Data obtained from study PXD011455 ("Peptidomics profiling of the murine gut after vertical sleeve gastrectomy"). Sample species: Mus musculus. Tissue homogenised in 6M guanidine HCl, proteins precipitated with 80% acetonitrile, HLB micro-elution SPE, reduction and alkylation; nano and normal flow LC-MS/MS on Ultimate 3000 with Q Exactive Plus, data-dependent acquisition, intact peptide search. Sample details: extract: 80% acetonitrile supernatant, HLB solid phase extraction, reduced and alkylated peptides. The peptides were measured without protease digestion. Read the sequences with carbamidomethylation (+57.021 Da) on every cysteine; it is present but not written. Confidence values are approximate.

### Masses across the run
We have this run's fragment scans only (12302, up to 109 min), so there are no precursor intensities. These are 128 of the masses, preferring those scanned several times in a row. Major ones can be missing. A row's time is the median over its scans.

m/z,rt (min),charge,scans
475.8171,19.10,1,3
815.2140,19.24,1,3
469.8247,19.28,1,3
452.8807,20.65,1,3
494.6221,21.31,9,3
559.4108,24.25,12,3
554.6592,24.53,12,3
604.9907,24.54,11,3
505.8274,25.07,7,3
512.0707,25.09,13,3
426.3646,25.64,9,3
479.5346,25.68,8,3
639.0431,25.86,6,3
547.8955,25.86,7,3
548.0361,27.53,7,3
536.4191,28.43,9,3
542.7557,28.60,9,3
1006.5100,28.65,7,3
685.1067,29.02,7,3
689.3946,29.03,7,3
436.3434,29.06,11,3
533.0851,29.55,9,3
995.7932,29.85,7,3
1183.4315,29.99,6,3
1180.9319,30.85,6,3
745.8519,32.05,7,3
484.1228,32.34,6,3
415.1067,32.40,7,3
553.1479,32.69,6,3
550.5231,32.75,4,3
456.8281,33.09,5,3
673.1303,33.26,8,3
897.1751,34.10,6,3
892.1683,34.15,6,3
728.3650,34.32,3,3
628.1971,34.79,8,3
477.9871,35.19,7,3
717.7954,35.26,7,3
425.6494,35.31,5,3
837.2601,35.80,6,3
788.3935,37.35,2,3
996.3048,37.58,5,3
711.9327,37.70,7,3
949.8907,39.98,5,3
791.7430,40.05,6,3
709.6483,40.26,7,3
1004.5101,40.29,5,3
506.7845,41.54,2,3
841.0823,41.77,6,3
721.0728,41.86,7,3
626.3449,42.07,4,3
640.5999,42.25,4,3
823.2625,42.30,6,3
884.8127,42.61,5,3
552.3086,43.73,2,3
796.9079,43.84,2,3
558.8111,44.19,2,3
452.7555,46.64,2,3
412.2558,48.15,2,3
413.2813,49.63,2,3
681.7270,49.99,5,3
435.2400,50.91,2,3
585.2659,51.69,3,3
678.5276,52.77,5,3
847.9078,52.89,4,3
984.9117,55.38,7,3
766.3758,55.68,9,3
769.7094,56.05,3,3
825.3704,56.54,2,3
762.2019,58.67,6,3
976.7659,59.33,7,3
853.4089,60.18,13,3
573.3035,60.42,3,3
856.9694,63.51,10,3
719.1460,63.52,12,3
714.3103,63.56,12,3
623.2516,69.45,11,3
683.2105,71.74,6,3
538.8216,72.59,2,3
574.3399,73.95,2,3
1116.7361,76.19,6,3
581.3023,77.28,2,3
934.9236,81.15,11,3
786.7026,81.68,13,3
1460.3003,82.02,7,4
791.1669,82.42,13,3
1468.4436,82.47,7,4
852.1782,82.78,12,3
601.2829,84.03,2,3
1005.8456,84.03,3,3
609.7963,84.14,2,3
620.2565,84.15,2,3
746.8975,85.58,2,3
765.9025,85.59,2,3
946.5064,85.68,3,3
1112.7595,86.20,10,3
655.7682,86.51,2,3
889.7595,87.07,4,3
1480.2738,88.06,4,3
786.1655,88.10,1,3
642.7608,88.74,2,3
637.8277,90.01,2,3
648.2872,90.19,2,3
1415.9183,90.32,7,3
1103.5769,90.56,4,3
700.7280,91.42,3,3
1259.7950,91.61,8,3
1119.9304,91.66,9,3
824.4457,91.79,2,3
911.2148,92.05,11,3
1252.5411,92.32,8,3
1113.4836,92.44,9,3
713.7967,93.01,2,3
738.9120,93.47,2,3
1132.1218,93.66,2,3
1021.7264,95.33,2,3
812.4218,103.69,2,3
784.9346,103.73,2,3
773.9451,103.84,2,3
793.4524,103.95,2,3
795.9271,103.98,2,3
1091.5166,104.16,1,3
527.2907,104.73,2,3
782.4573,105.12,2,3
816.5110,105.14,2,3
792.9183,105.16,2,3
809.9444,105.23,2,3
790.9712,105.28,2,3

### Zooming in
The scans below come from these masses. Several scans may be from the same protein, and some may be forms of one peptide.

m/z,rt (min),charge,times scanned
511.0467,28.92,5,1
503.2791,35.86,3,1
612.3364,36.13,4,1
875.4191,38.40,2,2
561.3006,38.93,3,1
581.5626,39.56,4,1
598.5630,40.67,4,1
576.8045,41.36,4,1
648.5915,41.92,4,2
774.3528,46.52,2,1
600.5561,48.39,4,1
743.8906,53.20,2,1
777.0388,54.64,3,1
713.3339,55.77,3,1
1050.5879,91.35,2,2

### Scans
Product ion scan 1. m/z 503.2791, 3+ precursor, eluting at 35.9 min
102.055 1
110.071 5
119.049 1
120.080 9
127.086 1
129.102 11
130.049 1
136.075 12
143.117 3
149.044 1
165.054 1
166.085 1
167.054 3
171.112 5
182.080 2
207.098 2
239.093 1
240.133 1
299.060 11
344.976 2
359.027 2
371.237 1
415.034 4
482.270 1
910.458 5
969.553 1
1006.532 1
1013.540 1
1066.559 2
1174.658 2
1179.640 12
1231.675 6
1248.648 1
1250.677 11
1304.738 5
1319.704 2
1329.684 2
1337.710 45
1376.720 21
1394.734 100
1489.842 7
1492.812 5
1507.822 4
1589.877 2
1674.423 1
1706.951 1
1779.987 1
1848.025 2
Peak labels:
  182.080 y1
  910.458 y8
  1066.559 y9
  1179.640 y10
  1250.677 y11
  1337.710 y12
  1394.734 y13
  171.112 b2
  1319.704 y12-18
  1376.720 y13-18
  240.133 b3-18
  143.117 a2
  1507.822 parent
  136.075 Y immonium
Suggested sequence: LGSALRPSTSRSLY
Confidence in the match: 0.99

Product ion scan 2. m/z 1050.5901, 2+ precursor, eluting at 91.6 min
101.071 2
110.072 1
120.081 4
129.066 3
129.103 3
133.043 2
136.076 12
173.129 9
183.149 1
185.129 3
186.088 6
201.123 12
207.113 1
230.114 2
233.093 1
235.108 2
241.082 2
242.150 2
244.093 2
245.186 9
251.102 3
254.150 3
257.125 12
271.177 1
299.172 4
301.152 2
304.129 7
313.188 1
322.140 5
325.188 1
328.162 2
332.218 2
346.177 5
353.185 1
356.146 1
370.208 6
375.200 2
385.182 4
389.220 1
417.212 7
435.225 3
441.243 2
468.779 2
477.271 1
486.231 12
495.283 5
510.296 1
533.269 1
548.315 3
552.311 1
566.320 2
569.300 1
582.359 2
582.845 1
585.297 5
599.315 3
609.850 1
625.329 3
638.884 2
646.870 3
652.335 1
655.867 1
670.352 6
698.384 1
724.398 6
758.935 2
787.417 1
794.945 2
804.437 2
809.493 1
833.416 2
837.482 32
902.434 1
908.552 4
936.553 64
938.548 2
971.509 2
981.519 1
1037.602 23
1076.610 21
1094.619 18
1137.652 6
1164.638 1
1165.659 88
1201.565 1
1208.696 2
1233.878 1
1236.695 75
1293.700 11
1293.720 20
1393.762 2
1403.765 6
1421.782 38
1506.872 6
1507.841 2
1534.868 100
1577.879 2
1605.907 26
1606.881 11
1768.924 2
Peak labels:
  245.186 y2
  332.218 y3
  495.283 y4
  566.320 y5
  1164.638 y12
  356.146 b3
  625.329 b5
  724.398 b6
  837.482 b7
  936.553 b8
  1037.602 b9
  1094.619 b10
  1165.659 b11
  1236.695 b12
  1293.720 b13
  1421.782 b14
  1534.868 b15
  1605.907 b16
  477.271 y4-18
  548.315 y5-18
  241.082 b2-18
  1076.610 b10-18
  609.850 b12-18^2
  1403.765 b14-18
  758.935 b15-18^2
  794.945 b16-17^2
  809.493 a7
  908.552 a8
  1208.696 a12
  1506.872 a15
  129.066 internal GA
  173.129 internal VT-28
  185.129 internal IA
  186.088 internal GQ
  201.123 internal VT
  207.113 internal AY-28
  230.114 internal TGA
  233.093 internal YS-18
  235.108 internal AY
  242.150 internal QI
  251.102 internal YS
  257.125 internal AGQ
  299.172 internal GQI
  301.152 internal TGAA
  304.129 internal AYS-18
  313.188 internal QIA
  322.140 internal AYS
  328.162 internal AAGQ
  370.208 internal AGQI
  435.225 internal IAYS
  101.071 Q immonium
  136.076 Y immonium
Suggested sequence: [+42.0106]-SEPIRVLVTGAAGQIAYSLL
Confidence in the match: 0.99

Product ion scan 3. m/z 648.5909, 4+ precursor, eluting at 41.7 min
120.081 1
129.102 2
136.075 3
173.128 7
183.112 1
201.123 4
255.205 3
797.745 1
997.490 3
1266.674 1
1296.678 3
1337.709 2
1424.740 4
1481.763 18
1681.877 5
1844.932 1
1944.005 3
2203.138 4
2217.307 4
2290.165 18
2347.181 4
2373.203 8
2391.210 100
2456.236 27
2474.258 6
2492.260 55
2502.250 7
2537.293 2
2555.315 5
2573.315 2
Peak labels:
  1266.674 y11
  1337.709 y12
  1424.740 y13
  1481.763 y14
  1681.877 y16
  1844.932 y17
  2203.138 y20
  2290.165 y21
  2391.210 y22
  797.745 y22^3
  2492.260 y23
  201.123 b2
  997.490 b9
  2373.203 y22-18
  2474.258 y23-18
  183.112 b2-18
  173.128 a2
  136.075 Y immonium
Suggested sequence: VTTSTRTYSLGSALRPSTSRSLYS
Confidence in the match: 0.90

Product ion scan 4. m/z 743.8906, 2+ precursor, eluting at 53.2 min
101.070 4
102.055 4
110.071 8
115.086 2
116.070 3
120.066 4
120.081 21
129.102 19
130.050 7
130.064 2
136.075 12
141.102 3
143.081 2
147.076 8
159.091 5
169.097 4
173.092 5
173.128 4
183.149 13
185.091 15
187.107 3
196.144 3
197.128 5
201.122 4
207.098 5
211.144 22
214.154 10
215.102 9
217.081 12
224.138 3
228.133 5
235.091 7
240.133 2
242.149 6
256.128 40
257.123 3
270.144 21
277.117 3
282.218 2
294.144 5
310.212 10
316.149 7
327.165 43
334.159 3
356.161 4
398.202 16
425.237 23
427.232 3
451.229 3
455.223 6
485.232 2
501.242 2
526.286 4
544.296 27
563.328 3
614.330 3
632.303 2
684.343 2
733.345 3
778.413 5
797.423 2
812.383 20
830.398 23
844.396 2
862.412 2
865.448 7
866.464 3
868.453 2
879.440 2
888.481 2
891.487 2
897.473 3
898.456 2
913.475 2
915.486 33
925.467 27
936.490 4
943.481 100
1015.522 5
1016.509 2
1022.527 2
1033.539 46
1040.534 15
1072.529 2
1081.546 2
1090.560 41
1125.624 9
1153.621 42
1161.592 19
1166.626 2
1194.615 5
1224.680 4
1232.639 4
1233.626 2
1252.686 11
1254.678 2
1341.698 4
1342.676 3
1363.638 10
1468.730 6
Peak labels:
  120.066 y1
  235.091 y2
  334.159 y3
  544.296 y5
  501.242 b4
  614.330 b5
  830.398 b7
  943.481 b8
  1040.534 b9
  1153.621 b10
  1252.686 b11
  102.055 y1-18
  217.081 y2-18
  316.149 y3-18
  526.286 y5-18
  812.383 b7-18
  925.467 b8-18
  1022.527 b9-18
  915.486 a8
  1125.624 a10
  310.212 internal PLV
  425.237 internal PLVD
Suggested sequence: RETNLESLPLVDT
Confidence in the match: 0.99

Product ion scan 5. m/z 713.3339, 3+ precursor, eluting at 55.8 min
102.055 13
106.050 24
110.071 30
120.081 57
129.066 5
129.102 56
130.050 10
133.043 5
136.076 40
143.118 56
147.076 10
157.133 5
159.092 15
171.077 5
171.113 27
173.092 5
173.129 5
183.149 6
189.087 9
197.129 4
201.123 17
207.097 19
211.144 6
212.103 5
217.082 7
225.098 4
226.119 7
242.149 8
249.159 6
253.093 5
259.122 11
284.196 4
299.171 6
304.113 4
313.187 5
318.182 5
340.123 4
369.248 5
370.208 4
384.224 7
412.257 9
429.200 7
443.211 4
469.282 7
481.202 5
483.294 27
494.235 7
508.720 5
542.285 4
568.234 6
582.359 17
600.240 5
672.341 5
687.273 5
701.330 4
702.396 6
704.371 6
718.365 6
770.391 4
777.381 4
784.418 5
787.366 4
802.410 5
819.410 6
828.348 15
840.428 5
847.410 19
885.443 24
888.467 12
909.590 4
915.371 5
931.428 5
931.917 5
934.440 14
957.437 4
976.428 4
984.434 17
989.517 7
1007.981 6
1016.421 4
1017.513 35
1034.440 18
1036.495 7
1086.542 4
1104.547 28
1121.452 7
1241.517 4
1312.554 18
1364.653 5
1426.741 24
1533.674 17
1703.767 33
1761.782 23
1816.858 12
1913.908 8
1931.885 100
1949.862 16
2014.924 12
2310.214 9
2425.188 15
Peak labels:
  106.050 y1
  207.097 y2
  1034.440 y9
  1121.452 y10
  984.434 y16^2
  171.113 b2
  318.182 b3
  702.396 b6
  888.467 b7
  1017.513 b8
  1104.547 b9
  1364.653 b11
  1703.767 b14
  1816.858 b15
  1931.885 b16
  189.087 y2-18
  304.113 y3-18
  1016.421 y9-18
  508.720 y9-18^2
  1949.862 y16-18
  1086.542 b9-18
  1913.908 b16-18
  957.437 b16-18^2
  2014.924 b17-18
  1007.981 b17-18^2
  143.118 a2
  989.517 a8
  217.082 internal ES
  225.098 internal SH
  253.093 internal HD
  340.123 internal SHD
  481.202 internal HDLD
  600.240 internal PYSHD
  102.055 E immonium
  110.071 H immonium
  120.081 F immonium
  136.076 Y immonium
  159.092 W immonium
Suggested sequence: AVFLRDWESPYSHDLDTS
Confidence in the match: 0.99

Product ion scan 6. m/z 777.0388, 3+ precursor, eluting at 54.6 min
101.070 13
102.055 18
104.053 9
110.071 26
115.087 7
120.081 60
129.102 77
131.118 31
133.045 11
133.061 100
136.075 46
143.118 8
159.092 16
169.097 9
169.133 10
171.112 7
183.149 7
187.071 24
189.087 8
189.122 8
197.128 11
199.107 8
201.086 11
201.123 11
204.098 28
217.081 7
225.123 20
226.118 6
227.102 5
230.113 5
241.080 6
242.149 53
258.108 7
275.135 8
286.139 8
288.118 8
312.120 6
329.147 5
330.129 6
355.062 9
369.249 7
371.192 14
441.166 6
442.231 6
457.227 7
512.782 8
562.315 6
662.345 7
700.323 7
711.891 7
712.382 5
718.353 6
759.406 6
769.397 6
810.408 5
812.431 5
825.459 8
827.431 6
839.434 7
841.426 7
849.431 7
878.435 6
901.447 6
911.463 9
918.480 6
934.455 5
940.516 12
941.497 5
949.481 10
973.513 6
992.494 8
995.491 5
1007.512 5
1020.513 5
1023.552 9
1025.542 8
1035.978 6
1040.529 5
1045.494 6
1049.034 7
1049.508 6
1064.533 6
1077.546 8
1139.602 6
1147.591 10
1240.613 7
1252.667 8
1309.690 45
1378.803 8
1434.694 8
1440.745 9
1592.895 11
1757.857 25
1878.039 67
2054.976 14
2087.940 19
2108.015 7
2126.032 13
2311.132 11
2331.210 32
Peak labels:
  133.061 y1
  204.098 y2
  275.135 y3
  2087.940 y18
  242.149 b2
  371.192 b3
  442.231 b4
  700.323 b6
  2054.976 b17
  2126.032 b18
  187.071 y2-17
  258.108 y3-17
  1035.978 y18-17^2
  225.123 b2-17
  2108.015 b18-18
  288.118 internal SEA
  312.120 internal EAE-18
  329.147 internal QEA
  330.129 internal EAE
  101.070 Q immonium
  102.055 E immonium
  120.081 F immonium
  136.075 Y immonium
  159.092 W immonium
Suggested sequence: LQEAEEWYKSKFADLSEAAN
Confidence in the match: 0.90

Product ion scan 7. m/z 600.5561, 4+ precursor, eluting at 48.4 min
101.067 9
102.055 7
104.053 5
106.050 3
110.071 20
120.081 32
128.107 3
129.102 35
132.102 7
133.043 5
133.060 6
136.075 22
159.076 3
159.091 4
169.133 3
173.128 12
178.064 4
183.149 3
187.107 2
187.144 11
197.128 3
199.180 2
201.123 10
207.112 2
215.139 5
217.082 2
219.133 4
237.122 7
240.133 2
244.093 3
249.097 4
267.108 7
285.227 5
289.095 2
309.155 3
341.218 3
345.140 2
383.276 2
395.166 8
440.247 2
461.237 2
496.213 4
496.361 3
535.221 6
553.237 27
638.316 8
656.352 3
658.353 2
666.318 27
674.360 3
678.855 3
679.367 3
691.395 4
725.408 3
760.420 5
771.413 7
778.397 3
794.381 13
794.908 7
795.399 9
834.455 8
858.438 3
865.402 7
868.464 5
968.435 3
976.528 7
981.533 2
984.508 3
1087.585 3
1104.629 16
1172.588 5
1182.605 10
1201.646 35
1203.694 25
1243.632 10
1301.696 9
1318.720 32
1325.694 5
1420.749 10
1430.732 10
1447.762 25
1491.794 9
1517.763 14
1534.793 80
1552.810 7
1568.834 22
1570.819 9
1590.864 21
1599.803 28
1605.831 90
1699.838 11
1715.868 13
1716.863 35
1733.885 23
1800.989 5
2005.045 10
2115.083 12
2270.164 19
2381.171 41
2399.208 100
Peak labels:
  133.060 y1
  976.528 y8
  1104.629 y9
  1203.694 y10
  1318.720 y11
  440.247 y11^3
  1447.762 y12
  1534.793 y13
  1605.831 y14
  1733.885 y15
  2005.045 y18
  2270.164 y20
  267.108 b2
  395.166 b3
  496.213 b4
  553.237 b5
  666.318 b6
  794.381 b7
  1301.696 y11-17
  1430.732 y12-17
  1517.763 y13-17
  794.908 y14-17^2
  1715.868 y15-18
  1716.863 y15-17
  858.438 y15-18^2
  2115.083 y19-18
  249.097 b2-18
  535.221 b5-18
  102.055 a1
  2399.208 parent
  159.076 internal TG
  217.082 internal SE
  461.237 internal EIFA
  110.071 H immonium
  120.081 F immonium
Suggested sequence: [+42.0106]-SHQTGIQASEDVKEIFARARN
Confidence in the match: 0.99

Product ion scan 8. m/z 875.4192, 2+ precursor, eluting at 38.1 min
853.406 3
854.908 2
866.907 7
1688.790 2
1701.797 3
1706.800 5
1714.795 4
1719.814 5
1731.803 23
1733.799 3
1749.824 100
Peak labels:
  866.907 parent-17^2
  1749.824 parent
Suggested sequence: [+42.0106]-STRSVSSSSYRRMFG
Confidence in the match: 0.60
Close rivals: other, probability 0.40

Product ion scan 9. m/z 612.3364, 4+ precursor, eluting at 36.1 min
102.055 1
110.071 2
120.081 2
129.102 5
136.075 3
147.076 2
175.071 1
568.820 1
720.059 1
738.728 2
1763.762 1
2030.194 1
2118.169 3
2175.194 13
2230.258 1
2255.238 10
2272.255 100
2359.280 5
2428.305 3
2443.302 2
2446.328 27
Peak labels:
  2118.169 y20
  2175.194 y21
  2272.255 y22
  568.820 y22^4
  2359.280 y23
  175.071 b2
  2255.238 y22-17
  147.076 a2
  136.075 Y immonium
Suggested sequence: SSPGGAYVTRSSAVRLRSSVPGVR
Confidence in the match: 0.60
Close rivals: other, probability 0.40

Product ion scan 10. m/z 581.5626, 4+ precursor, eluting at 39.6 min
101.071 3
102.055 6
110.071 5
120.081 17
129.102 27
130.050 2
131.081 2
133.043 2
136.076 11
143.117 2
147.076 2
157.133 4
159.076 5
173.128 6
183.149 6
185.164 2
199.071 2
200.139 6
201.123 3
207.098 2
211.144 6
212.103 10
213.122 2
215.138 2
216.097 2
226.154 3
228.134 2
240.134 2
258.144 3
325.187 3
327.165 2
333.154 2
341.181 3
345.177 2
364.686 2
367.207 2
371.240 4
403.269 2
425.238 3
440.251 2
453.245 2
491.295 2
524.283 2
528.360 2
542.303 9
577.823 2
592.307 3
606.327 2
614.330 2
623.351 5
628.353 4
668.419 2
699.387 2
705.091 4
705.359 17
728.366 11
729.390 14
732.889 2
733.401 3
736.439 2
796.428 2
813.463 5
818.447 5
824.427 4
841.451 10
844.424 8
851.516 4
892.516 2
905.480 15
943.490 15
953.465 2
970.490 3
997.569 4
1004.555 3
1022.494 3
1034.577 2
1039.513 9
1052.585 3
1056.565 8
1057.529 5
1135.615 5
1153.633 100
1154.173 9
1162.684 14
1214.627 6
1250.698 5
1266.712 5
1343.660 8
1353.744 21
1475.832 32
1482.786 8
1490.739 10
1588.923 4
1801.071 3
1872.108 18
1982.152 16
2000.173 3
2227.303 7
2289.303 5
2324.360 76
Peak labels:
  491.295 y4
  628.353 y5
  729.390 y6
  844.424 y7
  943.490 y8
  1056.565 y9
  1153.633 y10
  1266.712 y11
  1353.744 y12
  1482.786 y13
  228.134 b2
  614.330 b5
  728.366 b6
  364.686 b6^2
  841.451 b7
  970.490 b8
  1057.529 b9
  102.055 y1-18
  1135.615 y10-18
  732.889 y13-18^2
  367.207 b3-17
  824.427 b7-17
  953.465 b8-17
  1039.513 b9-18
  200.139 a2
  425.238 internal PLVD
  110.071 H immonium
Suggested sequence: NLRETNLESLPLVDTHSKRT
Confidence in the match: 0.99

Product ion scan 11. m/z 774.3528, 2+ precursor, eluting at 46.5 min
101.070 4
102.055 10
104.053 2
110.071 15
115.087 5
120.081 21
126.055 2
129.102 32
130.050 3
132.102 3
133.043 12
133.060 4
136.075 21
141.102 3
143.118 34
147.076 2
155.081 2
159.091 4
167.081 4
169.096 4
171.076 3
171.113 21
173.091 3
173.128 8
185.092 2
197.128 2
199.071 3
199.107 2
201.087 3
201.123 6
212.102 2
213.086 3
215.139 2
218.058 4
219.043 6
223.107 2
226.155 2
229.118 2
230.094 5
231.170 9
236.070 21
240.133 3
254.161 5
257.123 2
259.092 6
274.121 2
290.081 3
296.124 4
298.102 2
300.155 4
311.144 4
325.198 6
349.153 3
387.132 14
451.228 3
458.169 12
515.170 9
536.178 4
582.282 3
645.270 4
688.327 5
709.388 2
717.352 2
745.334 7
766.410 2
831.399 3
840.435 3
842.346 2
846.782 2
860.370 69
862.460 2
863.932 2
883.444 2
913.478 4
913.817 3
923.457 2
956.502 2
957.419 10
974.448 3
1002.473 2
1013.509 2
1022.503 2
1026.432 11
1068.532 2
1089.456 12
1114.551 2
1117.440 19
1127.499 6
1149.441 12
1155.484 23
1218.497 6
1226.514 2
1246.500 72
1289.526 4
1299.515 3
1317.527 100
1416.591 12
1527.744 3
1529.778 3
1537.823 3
Peak labels:
  132.102 y1
  231.170 y2
  688.327 y6
  254.161 b2
  325.198 b3
  582.282 b5
  745.334 b6
  860.370 b7
  957.419 b8
  1117.440 b9
  1246.500 b10
  1317.527 b11
  1416.591 b12
  842.346 b7-18
  1299.515 b11-18
  717.352 a6
  1089.456 a9
  1218.497 a10
  141.102 internal PA-28
  143.118 internal AV-28
  169.096 internal PA
  171.113 internal AV
  173.091 internal EA-28
  185.092 internal DP-28
  201.087 internal EA
  213.086 internal DP
  290.081 internal CE
  300.155 internal EAV
  387.132 internal PCE
  458.169 internal PCEA
  536.178 internal PCYD
  102.055 E immonium
  133.043 C(cam) immonium
  136.075 Y immonium
Suggested sequence: RPAPCYDPCEAVL
Confidence in the match: 0.99

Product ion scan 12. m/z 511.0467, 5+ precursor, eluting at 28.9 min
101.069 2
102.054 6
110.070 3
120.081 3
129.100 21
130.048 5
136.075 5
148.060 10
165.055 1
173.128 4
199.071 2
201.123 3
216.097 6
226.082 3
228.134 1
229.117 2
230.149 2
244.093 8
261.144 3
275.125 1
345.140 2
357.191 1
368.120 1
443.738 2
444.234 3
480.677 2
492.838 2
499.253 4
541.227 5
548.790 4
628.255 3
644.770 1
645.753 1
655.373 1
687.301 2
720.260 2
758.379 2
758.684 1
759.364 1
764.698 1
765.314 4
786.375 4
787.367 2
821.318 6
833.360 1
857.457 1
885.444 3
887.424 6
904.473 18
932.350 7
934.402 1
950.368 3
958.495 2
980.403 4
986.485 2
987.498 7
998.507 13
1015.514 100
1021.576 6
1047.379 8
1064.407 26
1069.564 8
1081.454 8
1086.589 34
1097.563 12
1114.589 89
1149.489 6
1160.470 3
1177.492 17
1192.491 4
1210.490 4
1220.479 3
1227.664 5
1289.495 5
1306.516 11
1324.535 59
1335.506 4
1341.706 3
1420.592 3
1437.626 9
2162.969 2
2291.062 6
Peak labels:
  148.060 y1
  261.144 y2
  628.255 y5
  765.314 y6
  980.403 y8
  1081.454 y9
  541.227 y9^2
  1210.490 y10
  1324.535 y11
  1437.626 y12
  230.149 b2
  444.234 b8^2
  1015.514 b9
  1114.589 b10
  1227.664 b11
  1341.706 b12
  2291.062 b20
  130.048 y1-18
  1192.491 y10-18
  1306.516 y11-18
  1420.592 y12-17
  499.253 b9-18^2
  1097.563 b10-17
  548.790 b10-18^2
  885.444 b16-17^2
  1086.589 a10
  173.128 internal TV-28
  201.123 internal TV
  216.097 internal SQ
  226.082 internal NE-18
  228.134 internal QV
  229.117 internal VE
  244.093 internal NE
  275.125 internal HH
  345.140 internal NET
  368.120 internal HDD
  102.054 E immonium
  110.070 H immonium
Suggested sequence: KTVETRDGQVINETSQHHDDLE
Confidence in the match: 0.99

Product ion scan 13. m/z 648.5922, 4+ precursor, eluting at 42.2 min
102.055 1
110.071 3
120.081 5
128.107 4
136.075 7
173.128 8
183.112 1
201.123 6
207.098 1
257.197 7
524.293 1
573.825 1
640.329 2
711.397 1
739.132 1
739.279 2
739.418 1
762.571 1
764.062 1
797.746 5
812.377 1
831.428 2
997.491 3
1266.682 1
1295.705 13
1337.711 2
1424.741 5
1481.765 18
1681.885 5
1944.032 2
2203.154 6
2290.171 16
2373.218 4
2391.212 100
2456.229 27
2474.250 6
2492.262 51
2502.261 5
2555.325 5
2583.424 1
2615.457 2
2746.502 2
Same precursor as scan 3. Recurring here: scan 3's y13, y14, y16, y20, y21, y22, y22^3 and y23.
Peak labels:
  1266.682 y11
  1337.711 y12
  1424.741 y13
  1481.765 y14
  1681.885 y16
  2203.154 y20
  2290.171 y21
  764.062 y21^3
  2391.212 y22
  797.746 y22^3
  2492.262 y23
  831.428 y23^3
  201.123 b2
  997.491 b9
  2373.218 y22-18
  2474.250 y23-18
  183.112 b2-18
  173.128 a2
  136.075 Y immonium
Suggested sequence: VTTSTRTYSLGSALRPSTSRSLYS
Confidence in the match: 0.90

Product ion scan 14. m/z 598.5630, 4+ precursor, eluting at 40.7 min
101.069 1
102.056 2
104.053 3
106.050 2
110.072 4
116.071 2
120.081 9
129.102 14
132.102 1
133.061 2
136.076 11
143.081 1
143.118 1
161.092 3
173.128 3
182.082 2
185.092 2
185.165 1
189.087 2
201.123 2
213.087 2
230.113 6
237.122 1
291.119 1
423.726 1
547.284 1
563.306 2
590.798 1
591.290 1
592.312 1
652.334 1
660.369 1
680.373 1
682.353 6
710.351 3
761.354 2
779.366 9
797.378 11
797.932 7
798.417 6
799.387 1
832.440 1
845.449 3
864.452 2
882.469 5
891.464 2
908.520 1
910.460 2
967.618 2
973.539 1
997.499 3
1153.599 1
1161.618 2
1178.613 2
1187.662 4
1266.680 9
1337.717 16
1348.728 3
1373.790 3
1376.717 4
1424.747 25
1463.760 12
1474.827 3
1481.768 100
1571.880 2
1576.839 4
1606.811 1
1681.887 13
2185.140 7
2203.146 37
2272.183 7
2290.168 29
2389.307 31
Against scan 3, the neutral mass is about 200.11 Da lighter. The peaks in common include scan 3's y11, y12, y13, y14, y16, y20 and y21. Shifted by that mass: scan 3's b9 to 797.378 (b7 here).
Peak labels:
  106.050 y1
  997.499 y9
  1153.599 y10
  1266.680 y11
  1337.717 y12
  1424.747 y13
  1481.768 y14
  797.932 y15^2
  1681.887 y16
  2203.146 y20
  2290.168 y21
  189.087 b2
  547.284 b5
  710.351 b6
  797.378 b7
  910.460 b8
  1463.760 y14-18
  1576.839 y15-18
  832.440 y16-18^2
  2185.140 y20-18
  2272.183 y21-18
  779.366 b7-18
  1376.717 b13-18
  161.092 a2
  682.353 a6
  882.469 a8
  173.128 internal SL-28
  185.092 internal PS
  201.123 internal SL
  136.076 Y immonium
Suggested sequence: TSTRTYSLGSALRPSTSRSLYS
Confidence in the match: 0.99

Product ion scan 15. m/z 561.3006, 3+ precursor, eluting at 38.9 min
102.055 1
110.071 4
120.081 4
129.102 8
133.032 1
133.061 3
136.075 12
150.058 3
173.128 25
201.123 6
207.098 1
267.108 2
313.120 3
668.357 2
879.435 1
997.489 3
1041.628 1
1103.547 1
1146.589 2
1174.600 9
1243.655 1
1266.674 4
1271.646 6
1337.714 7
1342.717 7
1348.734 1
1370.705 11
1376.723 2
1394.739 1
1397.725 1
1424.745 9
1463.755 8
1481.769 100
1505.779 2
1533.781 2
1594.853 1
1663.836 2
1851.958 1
Against scan 14, this peptide measures about 709.34 Da lighter. Shared peaks include that scan's y9, y11, y12, y13 and y14. Moved by the same mass: scan 14's b8 to 201.123 (b2 here).
Peak labels:
  997.489 y9
  1266.674 y11
  1337.714 y12
  1424.745 y13
  1481.769 y14
  1594.853 y15
  201.123 b2
  1463.755 y14-18
  173.128 a2
  136.075 Y immonium
Suggested sequence: SLGSALRPSTSRSLYS
Confidence in the match: 0.90

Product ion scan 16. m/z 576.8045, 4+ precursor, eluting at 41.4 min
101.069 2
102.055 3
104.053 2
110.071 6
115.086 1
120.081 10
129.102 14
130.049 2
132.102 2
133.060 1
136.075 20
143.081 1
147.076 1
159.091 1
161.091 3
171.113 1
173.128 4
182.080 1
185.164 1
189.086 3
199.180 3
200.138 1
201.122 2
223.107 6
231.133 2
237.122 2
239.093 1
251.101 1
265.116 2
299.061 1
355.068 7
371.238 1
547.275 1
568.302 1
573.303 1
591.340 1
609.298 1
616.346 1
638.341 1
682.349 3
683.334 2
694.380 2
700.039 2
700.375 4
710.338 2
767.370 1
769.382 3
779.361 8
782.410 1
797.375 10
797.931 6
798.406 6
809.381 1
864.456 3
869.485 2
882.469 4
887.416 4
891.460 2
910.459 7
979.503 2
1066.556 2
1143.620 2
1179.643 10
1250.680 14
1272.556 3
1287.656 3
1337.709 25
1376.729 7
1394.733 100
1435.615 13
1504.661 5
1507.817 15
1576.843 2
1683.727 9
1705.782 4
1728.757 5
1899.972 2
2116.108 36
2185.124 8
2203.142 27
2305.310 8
Against scan 14, the neutral mass is about 87.03 Da lighter. Shared peaks include that scan's b2, b6, b7 and b8. Shifted by that mass: scan 14's y10 to 1066.556 (y9 here), y11 to 1179.643 (y10 here), y12 to 1250.680 (y11 here), y13 to 1337.709 (y12 here), y20 to 2116.108 (y19 here).
Peak labels:
  182.080 y1
  1066.556 y9
  1179.643 y10
  1250.680 y11
  1337.709 y12
  1507.817 y14
  797.931 y15^2
  2116.108 y19
  2203.142 y20
  189.086 b2
  710.338 b6
  797.375 b7
  910.459 b8
  1394.733 b13
  1576.843 y15-18
  2185.124 y20-18
  779.361 b7-18
  1376.729 b13-18
  161.091 a2
  682.349 a6
  769.382 a7
  882.469 a8
  171.113 internal LG
  173.128 internal SL-28
  201.122 internal SL
  223.107 internal YS-28
  237.122 internal TY-28
  251.101 internal YS
  265.116 internal TY
  136.075 Y immonium
Suggested sequence: TSTRTYSLGSALRPSTSRSLY
Confidence in the match: 0.99

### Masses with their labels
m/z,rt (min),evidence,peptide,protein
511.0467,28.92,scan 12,KTVETRDGQVINETSQHHDDLE,Vim
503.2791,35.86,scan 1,LGSALRPSTSRSLY,Vim
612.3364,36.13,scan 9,SSPGGAYVTRSSAVRLRSSVPGVR (uncertain),"Vim, if the peptide is right"
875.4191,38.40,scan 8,[+42.0106]-STRSVSSSSYRRMFG (uncertain),"Vim, if the peptide is right"
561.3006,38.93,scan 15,SLGSALRPSTSRSLYS,Vim
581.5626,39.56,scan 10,NLRETNLESLPLVDTHSKRT,Vim
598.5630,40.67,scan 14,TSTRTYSLGSALRPSTSRSLYS,Vim
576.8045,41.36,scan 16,TSTRTYSLGSALRPSTSRSLY,Vim
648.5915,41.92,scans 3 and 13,VTTSTRTYSLGSALRPSTSRSLYS,Vim
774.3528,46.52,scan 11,RPAPCYDPCEAVL,Pld3
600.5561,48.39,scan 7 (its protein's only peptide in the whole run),[+42.0106]-SHQTGIQASEDVKEIFARARN,Twf1 (rests on one peptide)
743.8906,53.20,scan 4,RETNLESLPLVDT,Vim
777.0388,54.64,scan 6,LQEAEEWYKSKFADLSEAAN,Vim
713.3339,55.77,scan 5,AVFLRDWESPYSHDLDTS,Pld3
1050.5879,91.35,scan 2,[+42.0106]-SEPIRVLVTGAAGQIAYSLL,Mdh1

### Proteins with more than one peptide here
- Scans 1, 3, 4, 6, 10, 12, 13, 14, 15 and 16: 9 peptides of Vimentin (Vim, P20152). These scans cover residues 31-54, 284-303, 422-441 and 445-466 of its 466 residues. Scans 8 and 9 may belong here too.
- Scans 5 and 11: 2 peptides of 5'-3' exonuclease PLD3 (Pld3, O35405). These scans cover residues 73-85 and 460-477 of its 488 residues.